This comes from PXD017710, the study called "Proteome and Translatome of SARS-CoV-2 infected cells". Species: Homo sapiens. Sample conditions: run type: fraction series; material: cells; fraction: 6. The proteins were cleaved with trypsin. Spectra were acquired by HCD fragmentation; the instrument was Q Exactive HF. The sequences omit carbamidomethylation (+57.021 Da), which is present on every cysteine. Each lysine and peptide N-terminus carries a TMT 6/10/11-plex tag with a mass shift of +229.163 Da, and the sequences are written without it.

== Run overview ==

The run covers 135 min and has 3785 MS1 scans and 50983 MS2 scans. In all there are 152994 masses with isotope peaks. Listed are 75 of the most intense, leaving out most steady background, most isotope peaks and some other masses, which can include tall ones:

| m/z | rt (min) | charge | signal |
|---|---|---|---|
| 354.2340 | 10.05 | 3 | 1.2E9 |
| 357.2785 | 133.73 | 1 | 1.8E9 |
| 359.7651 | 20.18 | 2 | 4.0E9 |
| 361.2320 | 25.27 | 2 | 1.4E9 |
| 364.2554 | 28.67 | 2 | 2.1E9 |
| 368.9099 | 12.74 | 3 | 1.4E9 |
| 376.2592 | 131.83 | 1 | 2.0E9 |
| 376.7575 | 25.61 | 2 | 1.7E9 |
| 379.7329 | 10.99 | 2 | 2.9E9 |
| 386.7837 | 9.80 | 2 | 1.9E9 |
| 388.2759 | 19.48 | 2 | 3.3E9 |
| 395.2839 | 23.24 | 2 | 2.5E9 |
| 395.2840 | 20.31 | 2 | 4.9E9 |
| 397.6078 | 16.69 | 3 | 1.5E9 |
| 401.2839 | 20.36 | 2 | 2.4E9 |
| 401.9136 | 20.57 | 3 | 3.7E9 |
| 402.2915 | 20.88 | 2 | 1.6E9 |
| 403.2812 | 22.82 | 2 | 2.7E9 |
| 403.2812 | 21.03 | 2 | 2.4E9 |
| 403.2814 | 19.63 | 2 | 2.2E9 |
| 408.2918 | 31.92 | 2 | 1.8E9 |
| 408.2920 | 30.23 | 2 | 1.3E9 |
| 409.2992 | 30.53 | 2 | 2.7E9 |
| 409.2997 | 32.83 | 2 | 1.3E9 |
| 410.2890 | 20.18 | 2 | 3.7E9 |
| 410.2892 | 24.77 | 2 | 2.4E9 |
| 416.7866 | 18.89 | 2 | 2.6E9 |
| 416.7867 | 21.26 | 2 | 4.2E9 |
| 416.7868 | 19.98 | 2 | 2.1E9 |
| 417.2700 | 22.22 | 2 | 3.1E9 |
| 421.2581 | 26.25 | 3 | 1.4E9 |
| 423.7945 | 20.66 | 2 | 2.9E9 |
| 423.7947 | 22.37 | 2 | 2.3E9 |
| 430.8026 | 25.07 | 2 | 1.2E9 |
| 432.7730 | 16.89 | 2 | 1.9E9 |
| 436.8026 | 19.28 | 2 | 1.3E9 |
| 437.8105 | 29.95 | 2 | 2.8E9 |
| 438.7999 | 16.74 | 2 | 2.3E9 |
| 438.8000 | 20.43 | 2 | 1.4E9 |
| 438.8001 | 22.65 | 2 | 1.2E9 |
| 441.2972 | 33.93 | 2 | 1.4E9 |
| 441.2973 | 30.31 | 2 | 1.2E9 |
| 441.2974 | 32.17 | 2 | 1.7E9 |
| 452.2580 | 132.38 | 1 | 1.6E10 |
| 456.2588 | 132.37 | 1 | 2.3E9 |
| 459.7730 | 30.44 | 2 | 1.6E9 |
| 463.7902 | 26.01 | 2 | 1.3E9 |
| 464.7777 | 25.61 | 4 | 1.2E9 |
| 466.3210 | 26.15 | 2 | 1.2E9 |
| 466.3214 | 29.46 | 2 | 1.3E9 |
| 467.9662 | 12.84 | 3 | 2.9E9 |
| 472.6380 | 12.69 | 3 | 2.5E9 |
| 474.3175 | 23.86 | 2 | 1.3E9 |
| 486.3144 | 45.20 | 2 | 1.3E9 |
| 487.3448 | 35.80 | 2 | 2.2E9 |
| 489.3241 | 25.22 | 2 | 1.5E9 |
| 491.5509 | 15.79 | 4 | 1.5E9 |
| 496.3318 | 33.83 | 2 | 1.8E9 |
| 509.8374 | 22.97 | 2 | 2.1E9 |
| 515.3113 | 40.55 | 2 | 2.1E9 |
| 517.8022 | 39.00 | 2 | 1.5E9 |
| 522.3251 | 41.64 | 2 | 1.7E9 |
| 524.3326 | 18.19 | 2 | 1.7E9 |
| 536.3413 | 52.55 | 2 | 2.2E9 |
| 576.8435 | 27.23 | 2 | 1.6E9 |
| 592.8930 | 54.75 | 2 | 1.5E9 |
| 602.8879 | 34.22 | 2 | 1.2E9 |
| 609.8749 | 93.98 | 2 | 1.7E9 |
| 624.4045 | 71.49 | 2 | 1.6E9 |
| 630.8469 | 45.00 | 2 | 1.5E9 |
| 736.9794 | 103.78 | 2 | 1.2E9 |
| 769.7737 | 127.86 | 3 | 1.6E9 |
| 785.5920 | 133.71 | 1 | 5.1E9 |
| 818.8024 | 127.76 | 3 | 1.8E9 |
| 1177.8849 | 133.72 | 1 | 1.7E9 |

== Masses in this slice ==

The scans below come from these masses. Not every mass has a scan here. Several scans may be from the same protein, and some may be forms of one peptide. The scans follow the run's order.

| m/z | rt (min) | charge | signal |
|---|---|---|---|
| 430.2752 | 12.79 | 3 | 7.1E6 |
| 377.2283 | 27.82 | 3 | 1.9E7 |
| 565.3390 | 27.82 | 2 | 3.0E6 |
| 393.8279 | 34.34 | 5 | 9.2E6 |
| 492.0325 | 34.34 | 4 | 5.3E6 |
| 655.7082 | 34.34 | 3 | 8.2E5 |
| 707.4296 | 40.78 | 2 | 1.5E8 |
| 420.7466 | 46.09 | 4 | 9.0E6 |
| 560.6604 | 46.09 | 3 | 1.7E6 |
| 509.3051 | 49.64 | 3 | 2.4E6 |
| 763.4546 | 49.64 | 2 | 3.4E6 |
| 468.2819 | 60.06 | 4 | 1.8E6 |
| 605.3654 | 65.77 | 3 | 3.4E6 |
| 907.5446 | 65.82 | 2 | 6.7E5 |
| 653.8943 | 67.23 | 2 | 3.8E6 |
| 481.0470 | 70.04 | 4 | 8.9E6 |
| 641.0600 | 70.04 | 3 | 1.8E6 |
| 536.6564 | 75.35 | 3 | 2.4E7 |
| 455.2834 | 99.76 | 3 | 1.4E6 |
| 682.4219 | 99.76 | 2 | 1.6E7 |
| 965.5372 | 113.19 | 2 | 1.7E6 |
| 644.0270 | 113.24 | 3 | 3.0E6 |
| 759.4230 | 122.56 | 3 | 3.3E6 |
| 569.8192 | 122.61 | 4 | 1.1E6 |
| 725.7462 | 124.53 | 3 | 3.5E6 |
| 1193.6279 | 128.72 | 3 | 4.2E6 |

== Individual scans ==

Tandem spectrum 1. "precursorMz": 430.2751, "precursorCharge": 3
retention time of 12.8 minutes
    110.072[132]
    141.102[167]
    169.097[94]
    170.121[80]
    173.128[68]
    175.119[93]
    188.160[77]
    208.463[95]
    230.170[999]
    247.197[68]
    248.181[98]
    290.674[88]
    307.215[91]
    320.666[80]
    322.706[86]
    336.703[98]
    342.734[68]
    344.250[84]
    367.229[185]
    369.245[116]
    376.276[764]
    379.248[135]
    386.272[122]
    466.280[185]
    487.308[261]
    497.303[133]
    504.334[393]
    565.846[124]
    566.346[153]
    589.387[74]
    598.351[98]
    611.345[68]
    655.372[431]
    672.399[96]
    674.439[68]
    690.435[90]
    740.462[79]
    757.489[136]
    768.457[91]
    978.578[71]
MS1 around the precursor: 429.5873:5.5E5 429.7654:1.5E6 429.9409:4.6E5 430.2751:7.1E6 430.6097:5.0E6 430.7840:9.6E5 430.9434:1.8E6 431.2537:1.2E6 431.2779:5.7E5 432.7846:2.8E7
Annotated peaks:
y1: 376.276
y2: 504.334
y4: 674.439
b1: 386.272
b4: 672.399
b4++: 336.703
y2-NH3: 487.308
b2-NH3: 497.303
b3-NH3: 598.351
b4-NH3: 655.372
b5-NH3: 768.457
whole tag: 230.170
Proposed sequence: RQTGIQK (confidence 99%)

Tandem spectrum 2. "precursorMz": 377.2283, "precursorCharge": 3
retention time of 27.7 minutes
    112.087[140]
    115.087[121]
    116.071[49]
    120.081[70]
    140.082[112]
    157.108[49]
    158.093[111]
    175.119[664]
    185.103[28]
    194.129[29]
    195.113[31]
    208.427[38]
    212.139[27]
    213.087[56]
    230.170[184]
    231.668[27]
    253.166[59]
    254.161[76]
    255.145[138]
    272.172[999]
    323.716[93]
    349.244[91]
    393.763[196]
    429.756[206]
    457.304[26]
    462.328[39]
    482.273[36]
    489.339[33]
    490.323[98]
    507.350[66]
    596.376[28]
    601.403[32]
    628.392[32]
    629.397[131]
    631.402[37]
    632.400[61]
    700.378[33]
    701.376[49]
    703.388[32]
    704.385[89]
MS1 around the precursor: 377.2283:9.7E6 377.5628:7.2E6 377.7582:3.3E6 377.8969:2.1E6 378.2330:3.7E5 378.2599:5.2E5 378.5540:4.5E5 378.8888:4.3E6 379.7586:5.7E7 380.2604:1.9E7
Annotated peaks:
y1: 175.119
y2: 272.172
b2: 490.323
b3++: 323.716
b5++: 429.756
y1-H2O: 157.108
y1-NH3: 158.093
y2-H2O: 254.161
y2-NH3: 255.145
b3-NH3: 629.397
a1: 349.244
a2: 462.328
PD internal: 213.087
IRPD internal: 482.273
Imm-R-NH3: 112.087
Imm-F: 120.081
whole tag: 230.170
Proposed sequence: FIRPDPR (confidence 95%)

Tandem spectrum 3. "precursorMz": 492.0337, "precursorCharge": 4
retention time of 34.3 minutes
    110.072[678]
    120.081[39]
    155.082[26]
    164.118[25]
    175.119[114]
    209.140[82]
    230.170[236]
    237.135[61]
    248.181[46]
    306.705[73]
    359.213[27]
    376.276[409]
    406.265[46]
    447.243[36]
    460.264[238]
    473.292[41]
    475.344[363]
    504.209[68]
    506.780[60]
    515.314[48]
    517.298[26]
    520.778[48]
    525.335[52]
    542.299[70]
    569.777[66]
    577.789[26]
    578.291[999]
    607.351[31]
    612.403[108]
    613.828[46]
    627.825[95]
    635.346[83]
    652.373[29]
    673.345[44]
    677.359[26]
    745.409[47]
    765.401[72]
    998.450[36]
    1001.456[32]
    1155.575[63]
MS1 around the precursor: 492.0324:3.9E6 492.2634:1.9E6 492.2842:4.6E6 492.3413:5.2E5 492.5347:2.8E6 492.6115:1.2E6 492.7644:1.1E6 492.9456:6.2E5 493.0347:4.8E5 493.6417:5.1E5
Annotated peaks:
y1: 376.276
y2: 475.344
y3: 612.403
y3++: 306.705
b1: 359.213
b2: 515.314
b3: 652.373
b6++: 447.243
b7++: 520.778
b8: 1155.575
b8++: 578.291
b9++: 627.825
b10++: 677.359
b3-NH3: 635.346
b8-NH3++: 569.777
PG internal: 155.082
VH-CO internal: 209.140
VH internal: 237.135
PGSFD internal: 504.209
Imm-H: 110.072
Imm-F: 120.081
whole tag: 230.170
Proposed sequence: ERHPGSFDVVHVK (confidence 99%)

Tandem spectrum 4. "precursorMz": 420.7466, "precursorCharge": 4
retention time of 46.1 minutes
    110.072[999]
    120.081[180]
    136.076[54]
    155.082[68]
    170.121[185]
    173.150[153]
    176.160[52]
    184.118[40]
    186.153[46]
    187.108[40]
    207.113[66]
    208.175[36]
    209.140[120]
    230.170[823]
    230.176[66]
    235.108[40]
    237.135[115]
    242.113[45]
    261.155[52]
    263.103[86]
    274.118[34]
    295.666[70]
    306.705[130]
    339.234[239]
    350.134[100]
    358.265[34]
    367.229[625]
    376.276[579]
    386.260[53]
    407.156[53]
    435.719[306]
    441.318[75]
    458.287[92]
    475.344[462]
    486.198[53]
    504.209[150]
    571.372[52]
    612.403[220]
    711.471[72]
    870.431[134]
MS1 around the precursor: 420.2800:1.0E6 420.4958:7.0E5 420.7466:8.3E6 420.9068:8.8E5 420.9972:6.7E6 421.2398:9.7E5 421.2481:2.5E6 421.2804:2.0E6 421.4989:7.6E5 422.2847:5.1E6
Against scan 3, this peptide measures about 285.15 Da lighter. Shared peaks include scan 3's y1, y2, y3 and y3++. Moved by the same mass, divided by the ion's charge: that scan's b3 to 367.229 (b1 here), b8 to 870.431 (b6 here), b8++ to 435.719 (b6++ here).
Annotated peaks:
y1: 376.276
y2: 475.344
y3: 612.403
y3++: 306.705
y4: 711.471
b1: 367.229
b1++: 184.118
b3++: 261.155
b6: 870.431
b6++: 435.719
y1-H2O: 358.265
b4-H2O++: 295.666
a1: 339.234
PG internal: 155.082
SF-CO internal: 207.113
VH-CO internal: 209.140
SF internal: 235.108
VH internal: 237.135
PGS internal: 242.113
FD internal: 263.103
SFD internal: 350.134
GSFD internal: 407.156
PGSFD internal: 504.209
Imm-H: 110.072
Imm-F: 120.081
whole tag: 230.170
Proposed sequence: HPGSFDVVHVK (confidence 99%)

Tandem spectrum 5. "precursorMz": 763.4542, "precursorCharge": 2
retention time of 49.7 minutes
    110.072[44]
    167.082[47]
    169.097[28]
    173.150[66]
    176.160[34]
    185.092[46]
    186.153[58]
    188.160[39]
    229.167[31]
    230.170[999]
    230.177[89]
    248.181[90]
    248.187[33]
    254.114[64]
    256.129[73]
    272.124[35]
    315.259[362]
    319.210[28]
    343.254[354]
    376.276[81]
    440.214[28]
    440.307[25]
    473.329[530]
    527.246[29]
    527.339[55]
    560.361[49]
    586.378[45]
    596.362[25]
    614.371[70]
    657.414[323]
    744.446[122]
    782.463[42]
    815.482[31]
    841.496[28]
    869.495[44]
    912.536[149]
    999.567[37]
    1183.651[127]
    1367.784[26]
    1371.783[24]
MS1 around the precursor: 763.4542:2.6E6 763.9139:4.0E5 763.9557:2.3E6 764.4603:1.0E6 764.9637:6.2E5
Annotated peaks:
y1: 376.276
y2: 473.329
y3: 560.361
y4: 657.414
y5: 744.446
y6: 815.482
y7: 912.536
y8: 999.567
y10: 1183.651
b1: 343.254
b2: 440.307
b3: 527.339
b4: 614.371
b6: 782.463
b7: 869.495
b4-H2O: 596.362
a1: 315.259
a4: 586.378
a7: 841.496
PS-H2O internal: 167.082
PA internal: 169.097
PS internal: 185.092
PSS-H2O internal: 254.114
SPA internal: 256.129
PSS internal: 272.124
PSSPA internal: 440.214
PSSPAS internal: 527.246
whole tag: 230.170
Proposed sequence: LPSSPASPSPK (confidence 99%)

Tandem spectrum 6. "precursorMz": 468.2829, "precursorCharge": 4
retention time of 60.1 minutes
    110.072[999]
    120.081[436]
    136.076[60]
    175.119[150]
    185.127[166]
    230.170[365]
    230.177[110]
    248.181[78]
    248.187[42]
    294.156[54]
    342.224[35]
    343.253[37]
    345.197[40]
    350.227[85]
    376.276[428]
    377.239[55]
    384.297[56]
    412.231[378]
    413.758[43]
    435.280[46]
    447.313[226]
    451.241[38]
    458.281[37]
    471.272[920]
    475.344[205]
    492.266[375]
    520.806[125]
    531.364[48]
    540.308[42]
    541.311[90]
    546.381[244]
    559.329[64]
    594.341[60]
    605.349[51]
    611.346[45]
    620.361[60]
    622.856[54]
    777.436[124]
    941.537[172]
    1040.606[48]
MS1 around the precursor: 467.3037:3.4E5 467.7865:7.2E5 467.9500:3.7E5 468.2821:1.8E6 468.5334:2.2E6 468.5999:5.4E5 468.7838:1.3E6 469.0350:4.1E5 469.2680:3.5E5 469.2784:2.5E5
Annotated peaks:
y1: 376.276
y2: 475.344
y3: 546.381
y4++: 342.224
b5++: 413.758
b6: 941.537
b6++: 471.272
b7: 1040.606
b7++: 520.806
b8++: 594.341
b3-NH3: 611.346
Imm-H: 110.072
Imm-F: 120.081
whole tag: 230.170
Proposed sequence: RQNVVDVFHAVK (confidence 99%)

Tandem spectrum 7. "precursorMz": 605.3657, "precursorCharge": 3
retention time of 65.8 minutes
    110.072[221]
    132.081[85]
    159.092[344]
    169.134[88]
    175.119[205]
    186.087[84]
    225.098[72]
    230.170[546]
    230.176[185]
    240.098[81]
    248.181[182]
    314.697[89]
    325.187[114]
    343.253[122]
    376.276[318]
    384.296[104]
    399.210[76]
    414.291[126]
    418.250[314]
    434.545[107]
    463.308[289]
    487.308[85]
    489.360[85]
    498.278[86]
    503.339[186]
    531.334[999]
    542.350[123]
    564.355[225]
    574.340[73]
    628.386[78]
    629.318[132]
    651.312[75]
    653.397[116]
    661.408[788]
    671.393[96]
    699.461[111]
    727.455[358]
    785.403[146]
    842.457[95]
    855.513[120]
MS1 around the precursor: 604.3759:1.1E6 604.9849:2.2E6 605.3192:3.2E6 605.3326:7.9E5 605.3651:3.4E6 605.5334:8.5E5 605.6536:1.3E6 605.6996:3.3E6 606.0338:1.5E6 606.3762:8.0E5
Annotated peaks:
y1: 376.276
y2: 463.308
y3: 564.355
y4: 661.408
b2: 418.250
b3: 531.334
b4: 628.386
b5: 727.455
b6: 855.513
a3: 503.339
a5: 699.461
QG internal: 186.087
PVQ internal: 325.187
whole tag: 230.170
Proposed sequence: STIPVQQGLPTSK (confidence 99%)
Further peaks fit a co-eluting peptide: LAQENGWGVMVSHR [z=3] - y1 175.119, y3 399.210, b2 414.291, y4 498.278, b3 542.350, y5 629.318, b4 671.393, b6 842.457

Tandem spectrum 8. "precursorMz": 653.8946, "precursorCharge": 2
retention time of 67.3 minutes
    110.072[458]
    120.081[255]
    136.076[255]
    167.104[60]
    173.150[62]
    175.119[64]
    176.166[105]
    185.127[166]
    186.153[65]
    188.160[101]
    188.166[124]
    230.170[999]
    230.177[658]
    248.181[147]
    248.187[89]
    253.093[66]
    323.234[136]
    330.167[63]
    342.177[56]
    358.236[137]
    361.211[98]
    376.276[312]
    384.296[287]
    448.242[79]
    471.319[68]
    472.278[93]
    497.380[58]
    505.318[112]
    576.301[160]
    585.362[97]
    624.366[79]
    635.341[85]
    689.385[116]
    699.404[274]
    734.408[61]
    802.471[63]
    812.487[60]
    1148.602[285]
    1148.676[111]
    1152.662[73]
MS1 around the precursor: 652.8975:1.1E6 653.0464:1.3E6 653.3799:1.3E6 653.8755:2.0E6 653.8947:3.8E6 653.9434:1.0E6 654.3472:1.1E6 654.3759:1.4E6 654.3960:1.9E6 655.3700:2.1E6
Annotated peaks:
y1: 376.276
y2: 505.318
b1: 361.211
b2: 448.242
b3: 576.301
b4: 689.385
b5: 802.471
whole tag: 230.170
Proposed sequence: MSQLIEK (confidence 90%)

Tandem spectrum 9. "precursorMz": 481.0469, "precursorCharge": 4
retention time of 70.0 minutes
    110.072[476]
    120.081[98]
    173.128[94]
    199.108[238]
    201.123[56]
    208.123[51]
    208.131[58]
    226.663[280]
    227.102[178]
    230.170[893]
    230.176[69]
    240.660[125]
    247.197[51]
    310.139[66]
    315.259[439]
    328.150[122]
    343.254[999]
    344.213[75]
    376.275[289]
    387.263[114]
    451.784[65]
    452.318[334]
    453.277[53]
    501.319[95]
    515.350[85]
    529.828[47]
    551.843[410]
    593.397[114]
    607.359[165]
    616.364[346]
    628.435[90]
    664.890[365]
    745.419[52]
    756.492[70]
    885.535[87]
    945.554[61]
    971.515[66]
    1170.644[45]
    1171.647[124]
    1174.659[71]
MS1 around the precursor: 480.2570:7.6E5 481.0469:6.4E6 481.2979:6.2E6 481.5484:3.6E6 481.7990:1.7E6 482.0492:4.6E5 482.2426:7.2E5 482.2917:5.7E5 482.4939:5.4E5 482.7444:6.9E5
Annotated peaks:
y1: 376.275
y4++: 387.263
y5++: 451.784
y6++: 501.319
y7++: 551.843
y8++: 616.364
y9++: 664.890
b1: 343.254
b2++: 240.660
b3: 593.397
y2-NH3: 515.350
y3-NH3: 628.435
y4-NH3: 756.492
y5-NH3: 885.535
y8-H2O++: 607.359
a1: 315.259
a2: 452.318
TV-CO internal: 173.128
PE-CO internal: 199.108
TV internal: 201.123
PE internal: 227.102
PET-H2O internal: 310.139
PET internal: 328.150
Imm-H: 110.072
whole tag: 230.170
Proposed sequence: IHLPETVEQLRK (confidence 99%)

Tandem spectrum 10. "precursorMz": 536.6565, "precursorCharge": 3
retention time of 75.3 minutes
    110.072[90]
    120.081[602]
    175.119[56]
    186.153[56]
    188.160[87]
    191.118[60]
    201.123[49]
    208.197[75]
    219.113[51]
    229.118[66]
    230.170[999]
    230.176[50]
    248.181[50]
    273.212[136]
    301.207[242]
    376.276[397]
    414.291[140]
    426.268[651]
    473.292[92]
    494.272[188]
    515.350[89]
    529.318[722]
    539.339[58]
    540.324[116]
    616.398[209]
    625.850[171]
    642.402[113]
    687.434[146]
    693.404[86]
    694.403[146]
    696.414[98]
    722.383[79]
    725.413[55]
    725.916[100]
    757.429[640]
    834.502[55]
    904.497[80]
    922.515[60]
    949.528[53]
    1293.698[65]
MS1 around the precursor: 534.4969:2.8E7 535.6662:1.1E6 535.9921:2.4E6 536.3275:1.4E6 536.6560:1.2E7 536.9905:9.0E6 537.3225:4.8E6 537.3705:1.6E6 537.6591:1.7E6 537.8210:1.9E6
Annotated peaks:
y1: 376.276
y5++: 426.268
y7++: 540.324
b1: 301.207
b2: 414.291
b3: 529.318
b4: 642.402
b5: 757.429
b6: 904.497
y2-NH3: 515.350
y3-NH3: 616.398
y4-NH3: 687.434
y5-NH3: 834.502
y6-NH3: 949.528
a1: 273.212
FA-CO internal: 191.118
LD-CO internal: 201.123
FA internal: 219.113
LD internal: 229.118
Imm-F: 120.081
whole tag: 230.170
Proposed sequence: ALDIDFATRK (confidence 99%)

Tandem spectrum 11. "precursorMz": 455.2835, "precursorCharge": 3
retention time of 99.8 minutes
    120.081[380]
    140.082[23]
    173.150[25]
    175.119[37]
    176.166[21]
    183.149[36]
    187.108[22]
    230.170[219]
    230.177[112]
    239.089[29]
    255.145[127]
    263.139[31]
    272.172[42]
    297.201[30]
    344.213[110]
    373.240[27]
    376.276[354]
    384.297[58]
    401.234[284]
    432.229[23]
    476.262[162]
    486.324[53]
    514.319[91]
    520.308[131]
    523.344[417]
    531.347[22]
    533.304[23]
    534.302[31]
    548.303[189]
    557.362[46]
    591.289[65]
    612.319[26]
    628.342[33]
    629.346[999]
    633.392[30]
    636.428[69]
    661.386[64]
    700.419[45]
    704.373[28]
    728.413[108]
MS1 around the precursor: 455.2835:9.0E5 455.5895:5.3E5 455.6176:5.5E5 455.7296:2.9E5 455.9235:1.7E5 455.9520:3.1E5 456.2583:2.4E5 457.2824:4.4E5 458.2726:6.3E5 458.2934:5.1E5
Annotated peaks:
y1: 376.276
y2: 523.344
y3: 636.428
b1: 344.213
b2: 401.234
b3: 514.319
b4: 629.346
b5: 728.413
b4-NH3: 612.319
a2: 373.240
a3: 486.324
a5: 700.419
Imm-F: 120.081
whole tag: 230.170
Proposed sequence: NGLDVLFK (confidence 99%)

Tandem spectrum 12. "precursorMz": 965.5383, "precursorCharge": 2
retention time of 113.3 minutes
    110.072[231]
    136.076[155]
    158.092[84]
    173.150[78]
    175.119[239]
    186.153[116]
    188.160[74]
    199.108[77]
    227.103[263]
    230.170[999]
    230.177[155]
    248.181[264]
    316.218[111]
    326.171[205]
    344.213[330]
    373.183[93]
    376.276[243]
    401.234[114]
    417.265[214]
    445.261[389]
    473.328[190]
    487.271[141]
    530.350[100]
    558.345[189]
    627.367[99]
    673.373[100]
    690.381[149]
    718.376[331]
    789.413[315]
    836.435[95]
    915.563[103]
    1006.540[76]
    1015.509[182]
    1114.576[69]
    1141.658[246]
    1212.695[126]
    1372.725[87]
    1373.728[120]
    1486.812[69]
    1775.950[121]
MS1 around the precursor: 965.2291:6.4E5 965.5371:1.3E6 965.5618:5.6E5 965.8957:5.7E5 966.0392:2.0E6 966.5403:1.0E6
Annotated peaks:
y1: 175.119
y8: 915.563
y10: 1141.658
y11: 1212.695
y12: 1372.725
b1: 344.213
b2: 445.261
b3: 558.345
b4: 718.376
b5: 789.413
b7: 1015.509
b8: 1114.576
y1-NH3: 158.092
y3-NH3: 373.183
a1: 316.218
a2: 417.265
a3: 530.350
a4: 690.381
PE-CO internal: 199.108
PE internal: 227.103
PEV internal: 326.171
whole tag: 230.170
y12 isotope: 1373.728
Proposed sequence: NTLCAPEVISLINTR (confidence 99%)

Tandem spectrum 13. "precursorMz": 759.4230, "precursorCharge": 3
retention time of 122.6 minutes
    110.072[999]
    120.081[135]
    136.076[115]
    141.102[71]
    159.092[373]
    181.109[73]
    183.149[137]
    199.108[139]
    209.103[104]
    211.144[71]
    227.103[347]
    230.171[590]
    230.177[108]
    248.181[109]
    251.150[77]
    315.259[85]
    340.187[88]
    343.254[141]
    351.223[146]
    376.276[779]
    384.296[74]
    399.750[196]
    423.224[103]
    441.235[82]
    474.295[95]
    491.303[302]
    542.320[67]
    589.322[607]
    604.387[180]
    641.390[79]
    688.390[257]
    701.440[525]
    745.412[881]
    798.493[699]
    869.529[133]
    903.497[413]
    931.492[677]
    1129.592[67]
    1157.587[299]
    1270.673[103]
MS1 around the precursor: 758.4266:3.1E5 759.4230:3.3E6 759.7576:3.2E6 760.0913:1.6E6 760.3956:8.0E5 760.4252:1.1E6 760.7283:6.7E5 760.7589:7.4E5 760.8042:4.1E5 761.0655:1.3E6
Annotated peaks:
y1: 376.276
y2: 491.303
y3: 604.387
y4: 701.440
y4++: 351.223
y5: 798.493
y5++: 399.750
y6: 869.529
b1: 343.254
b2: 474.295
b3: 589.322
b4: 688.390
b5: 745.412
b6: 931.492
b8: 1157.587
b9: 1270.673
a1: 315.259
a6: 903.497
a8: 1129.592
HA-CO internal: 181.109
PL-CO internal: 183.149
PE-CO internal: 199.108
HA internal: 209.103
PL internal: 211.144
PE internal: 227.103
LH internal: 251.150
PEL internal: 340.187
PPLD internal: 423.224
Imm-H: 110.072
Imm-W: 159.092
whole tag: 230.171
Proposed sequence: IMDVGWPELHAPPLDK (confidence 99%)

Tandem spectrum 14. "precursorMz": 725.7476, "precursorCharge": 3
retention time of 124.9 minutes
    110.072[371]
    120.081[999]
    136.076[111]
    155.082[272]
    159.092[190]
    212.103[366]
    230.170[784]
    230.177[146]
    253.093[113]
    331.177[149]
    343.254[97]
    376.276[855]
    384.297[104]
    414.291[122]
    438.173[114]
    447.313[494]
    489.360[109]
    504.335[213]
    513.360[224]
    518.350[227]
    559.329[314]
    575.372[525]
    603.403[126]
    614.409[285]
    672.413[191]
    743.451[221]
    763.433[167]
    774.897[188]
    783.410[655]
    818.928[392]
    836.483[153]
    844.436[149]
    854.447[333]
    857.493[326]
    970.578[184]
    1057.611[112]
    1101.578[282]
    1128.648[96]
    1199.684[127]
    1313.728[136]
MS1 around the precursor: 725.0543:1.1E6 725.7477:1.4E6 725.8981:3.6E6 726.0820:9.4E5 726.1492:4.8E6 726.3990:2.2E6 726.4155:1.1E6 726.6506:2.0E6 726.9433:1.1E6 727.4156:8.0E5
Annotated peaks:
y1: 376.276
y2: 504.335
y3: 603.403
y4: 763.433
b2: 414.291
b3: 513.360
b4: 614.409
b8: 1101.578
b10: 1313.728
Imm-W: 159.092
whole tag: 230.170
Proposed sequence: ALVTWEGDVLVCVQK (confidence 98%)

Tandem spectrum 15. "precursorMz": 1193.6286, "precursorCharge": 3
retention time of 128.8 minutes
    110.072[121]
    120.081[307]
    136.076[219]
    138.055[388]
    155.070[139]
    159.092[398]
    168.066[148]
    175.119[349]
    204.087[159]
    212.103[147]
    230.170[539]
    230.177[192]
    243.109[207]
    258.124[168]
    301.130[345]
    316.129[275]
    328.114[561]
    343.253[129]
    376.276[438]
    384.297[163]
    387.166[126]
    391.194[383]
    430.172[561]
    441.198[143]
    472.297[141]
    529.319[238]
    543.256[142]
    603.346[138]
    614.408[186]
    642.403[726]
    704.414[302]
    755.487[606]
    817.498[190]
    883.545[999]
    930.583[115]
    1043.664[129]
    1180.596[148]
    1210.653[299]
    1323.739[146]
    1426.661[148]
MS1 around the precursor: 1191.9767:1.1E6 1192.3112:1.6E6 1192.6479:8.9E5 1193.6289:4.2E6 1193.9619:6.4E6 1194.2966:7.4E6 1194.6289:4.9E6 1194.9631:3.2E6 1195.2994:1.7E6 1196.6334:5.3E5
Annotated peaks:
y1: 175.119
y3: 391.194
y5: 603.346
y10: 1180.596
y12: 1426.661
b1: 343.253
b2: 472.297
b3: 529.319
b4: 642.403
b5: 755.487
b6: 883.545
b9: 1210.653
b10: 1323.739
a4: 614.408
NQ internal: 243.109
PDD internal: 328.114
PDDL internal: 441.198
Imm-F: 120.081
Imm-Y: 136.076
whole tag: 230.170
Proposed sequence: LEGLIQPDDLINQLTFIMDANQTYLVSER (confidence 90%)

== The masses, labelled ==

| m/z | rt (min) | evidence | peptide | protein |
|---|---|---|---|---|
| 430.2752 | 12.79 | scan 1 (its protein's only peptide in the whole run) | RQTGIQK | SIN3A (rests on one peptide) |
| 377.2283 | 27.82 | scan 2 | FIRPDPR | FAF2 |
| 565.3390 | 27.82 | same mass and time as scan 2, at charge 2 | FIRPDPR | FAF2 |
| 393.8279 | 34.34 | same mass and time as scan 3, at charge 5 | ERHPGSFDVVHVK | RPS4X (or a close relative) |
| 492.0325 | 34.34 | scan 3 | ERHPGSFDVVHVK | RPS4X (or a close relative) |
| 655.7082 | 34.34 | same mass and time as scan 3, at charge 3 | ERHPGSFDVVHVK | RPS4X (or a close relative) |
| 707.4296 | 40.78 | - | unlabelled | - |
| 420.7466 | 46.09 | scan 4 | HPGSFDVVHVK | RPS4X (or a close relative) |
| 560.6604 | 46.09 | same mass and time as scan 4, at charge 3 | HPGSFDVVHVK | RPS4X (or a close relative) |
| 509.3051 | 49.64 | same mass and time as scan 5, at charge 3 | LPSSPASPSPK | EPB41L1 |
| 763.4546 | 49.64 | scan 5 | LPSSPASPSPK | EPB41L1 |
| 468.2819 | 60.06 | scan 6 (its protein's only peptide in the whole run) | RQNVVDVFHAVK | PTPRK (rests on one peptide) |
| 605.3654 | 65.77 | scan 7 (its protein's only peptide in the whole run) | STIPVQQGLPTSK | ZFYVE16 (rests on one peptide) |
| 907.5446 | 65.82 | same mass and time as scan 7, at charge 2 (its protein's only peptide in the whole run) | STIPVQQGLPTSK | ZFYVE16 (rests on one peptide) |
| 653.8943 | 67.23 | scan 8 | MSQLIEK | DCAF1 |
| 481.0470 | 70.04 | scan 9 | IHLPETVEQLRK | CASK |
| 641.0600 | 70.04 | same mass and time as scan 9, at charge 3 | IHLPETVEQLRK | CASK |
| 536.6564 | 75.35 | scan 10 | ALDIDFATRK | RBP2 |
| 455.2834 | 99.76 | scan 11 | NGLDVLFK | SLC25A11 |
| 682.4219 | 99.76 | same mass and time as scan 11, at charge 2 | NGLDVLFK | SLC25A11 |
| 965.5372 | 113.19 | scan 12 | NTLCAPEVISLINTR | FAF2 |
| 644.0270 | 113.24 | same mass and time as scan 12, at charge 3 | NTLCAPEVISLINTR | FAF2 |
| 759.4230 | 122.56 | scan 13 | IMDVGWPELHAPPLDK | TNS3 |
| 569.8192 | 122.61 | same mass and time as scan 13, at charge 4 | IMDVGWPELHAPPLDK | TNS3 |
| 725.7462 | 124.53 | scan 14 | ALVTWEGDVLVCVQK | RBP2 |
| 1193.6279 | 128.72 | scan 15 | LEGLIQPDDLINQLTFIMDANQTYLVSER | FAF2 |

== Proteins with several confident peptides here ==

- Scans 2, 12 and 15: 3 peptides of FAS-associated factor 2 (FAF2, Q96CS3). These scans cover residues 120-126, 191-205 and 249-277 of its 445 residues.
- Scans 3 and 4: 2 peptides of Small ribosomal subunit protein eS4, X isoform (RPS4X, P62701). These scans cover residues 199-211 of its 263 residues. Each could also come from a close relative.
- Scans 10 and 14: 2 peptides of Retinol-binding protein 2 (RBP2, P50120). These scans cover residues 23-32 and 85-99 of its 134 residues.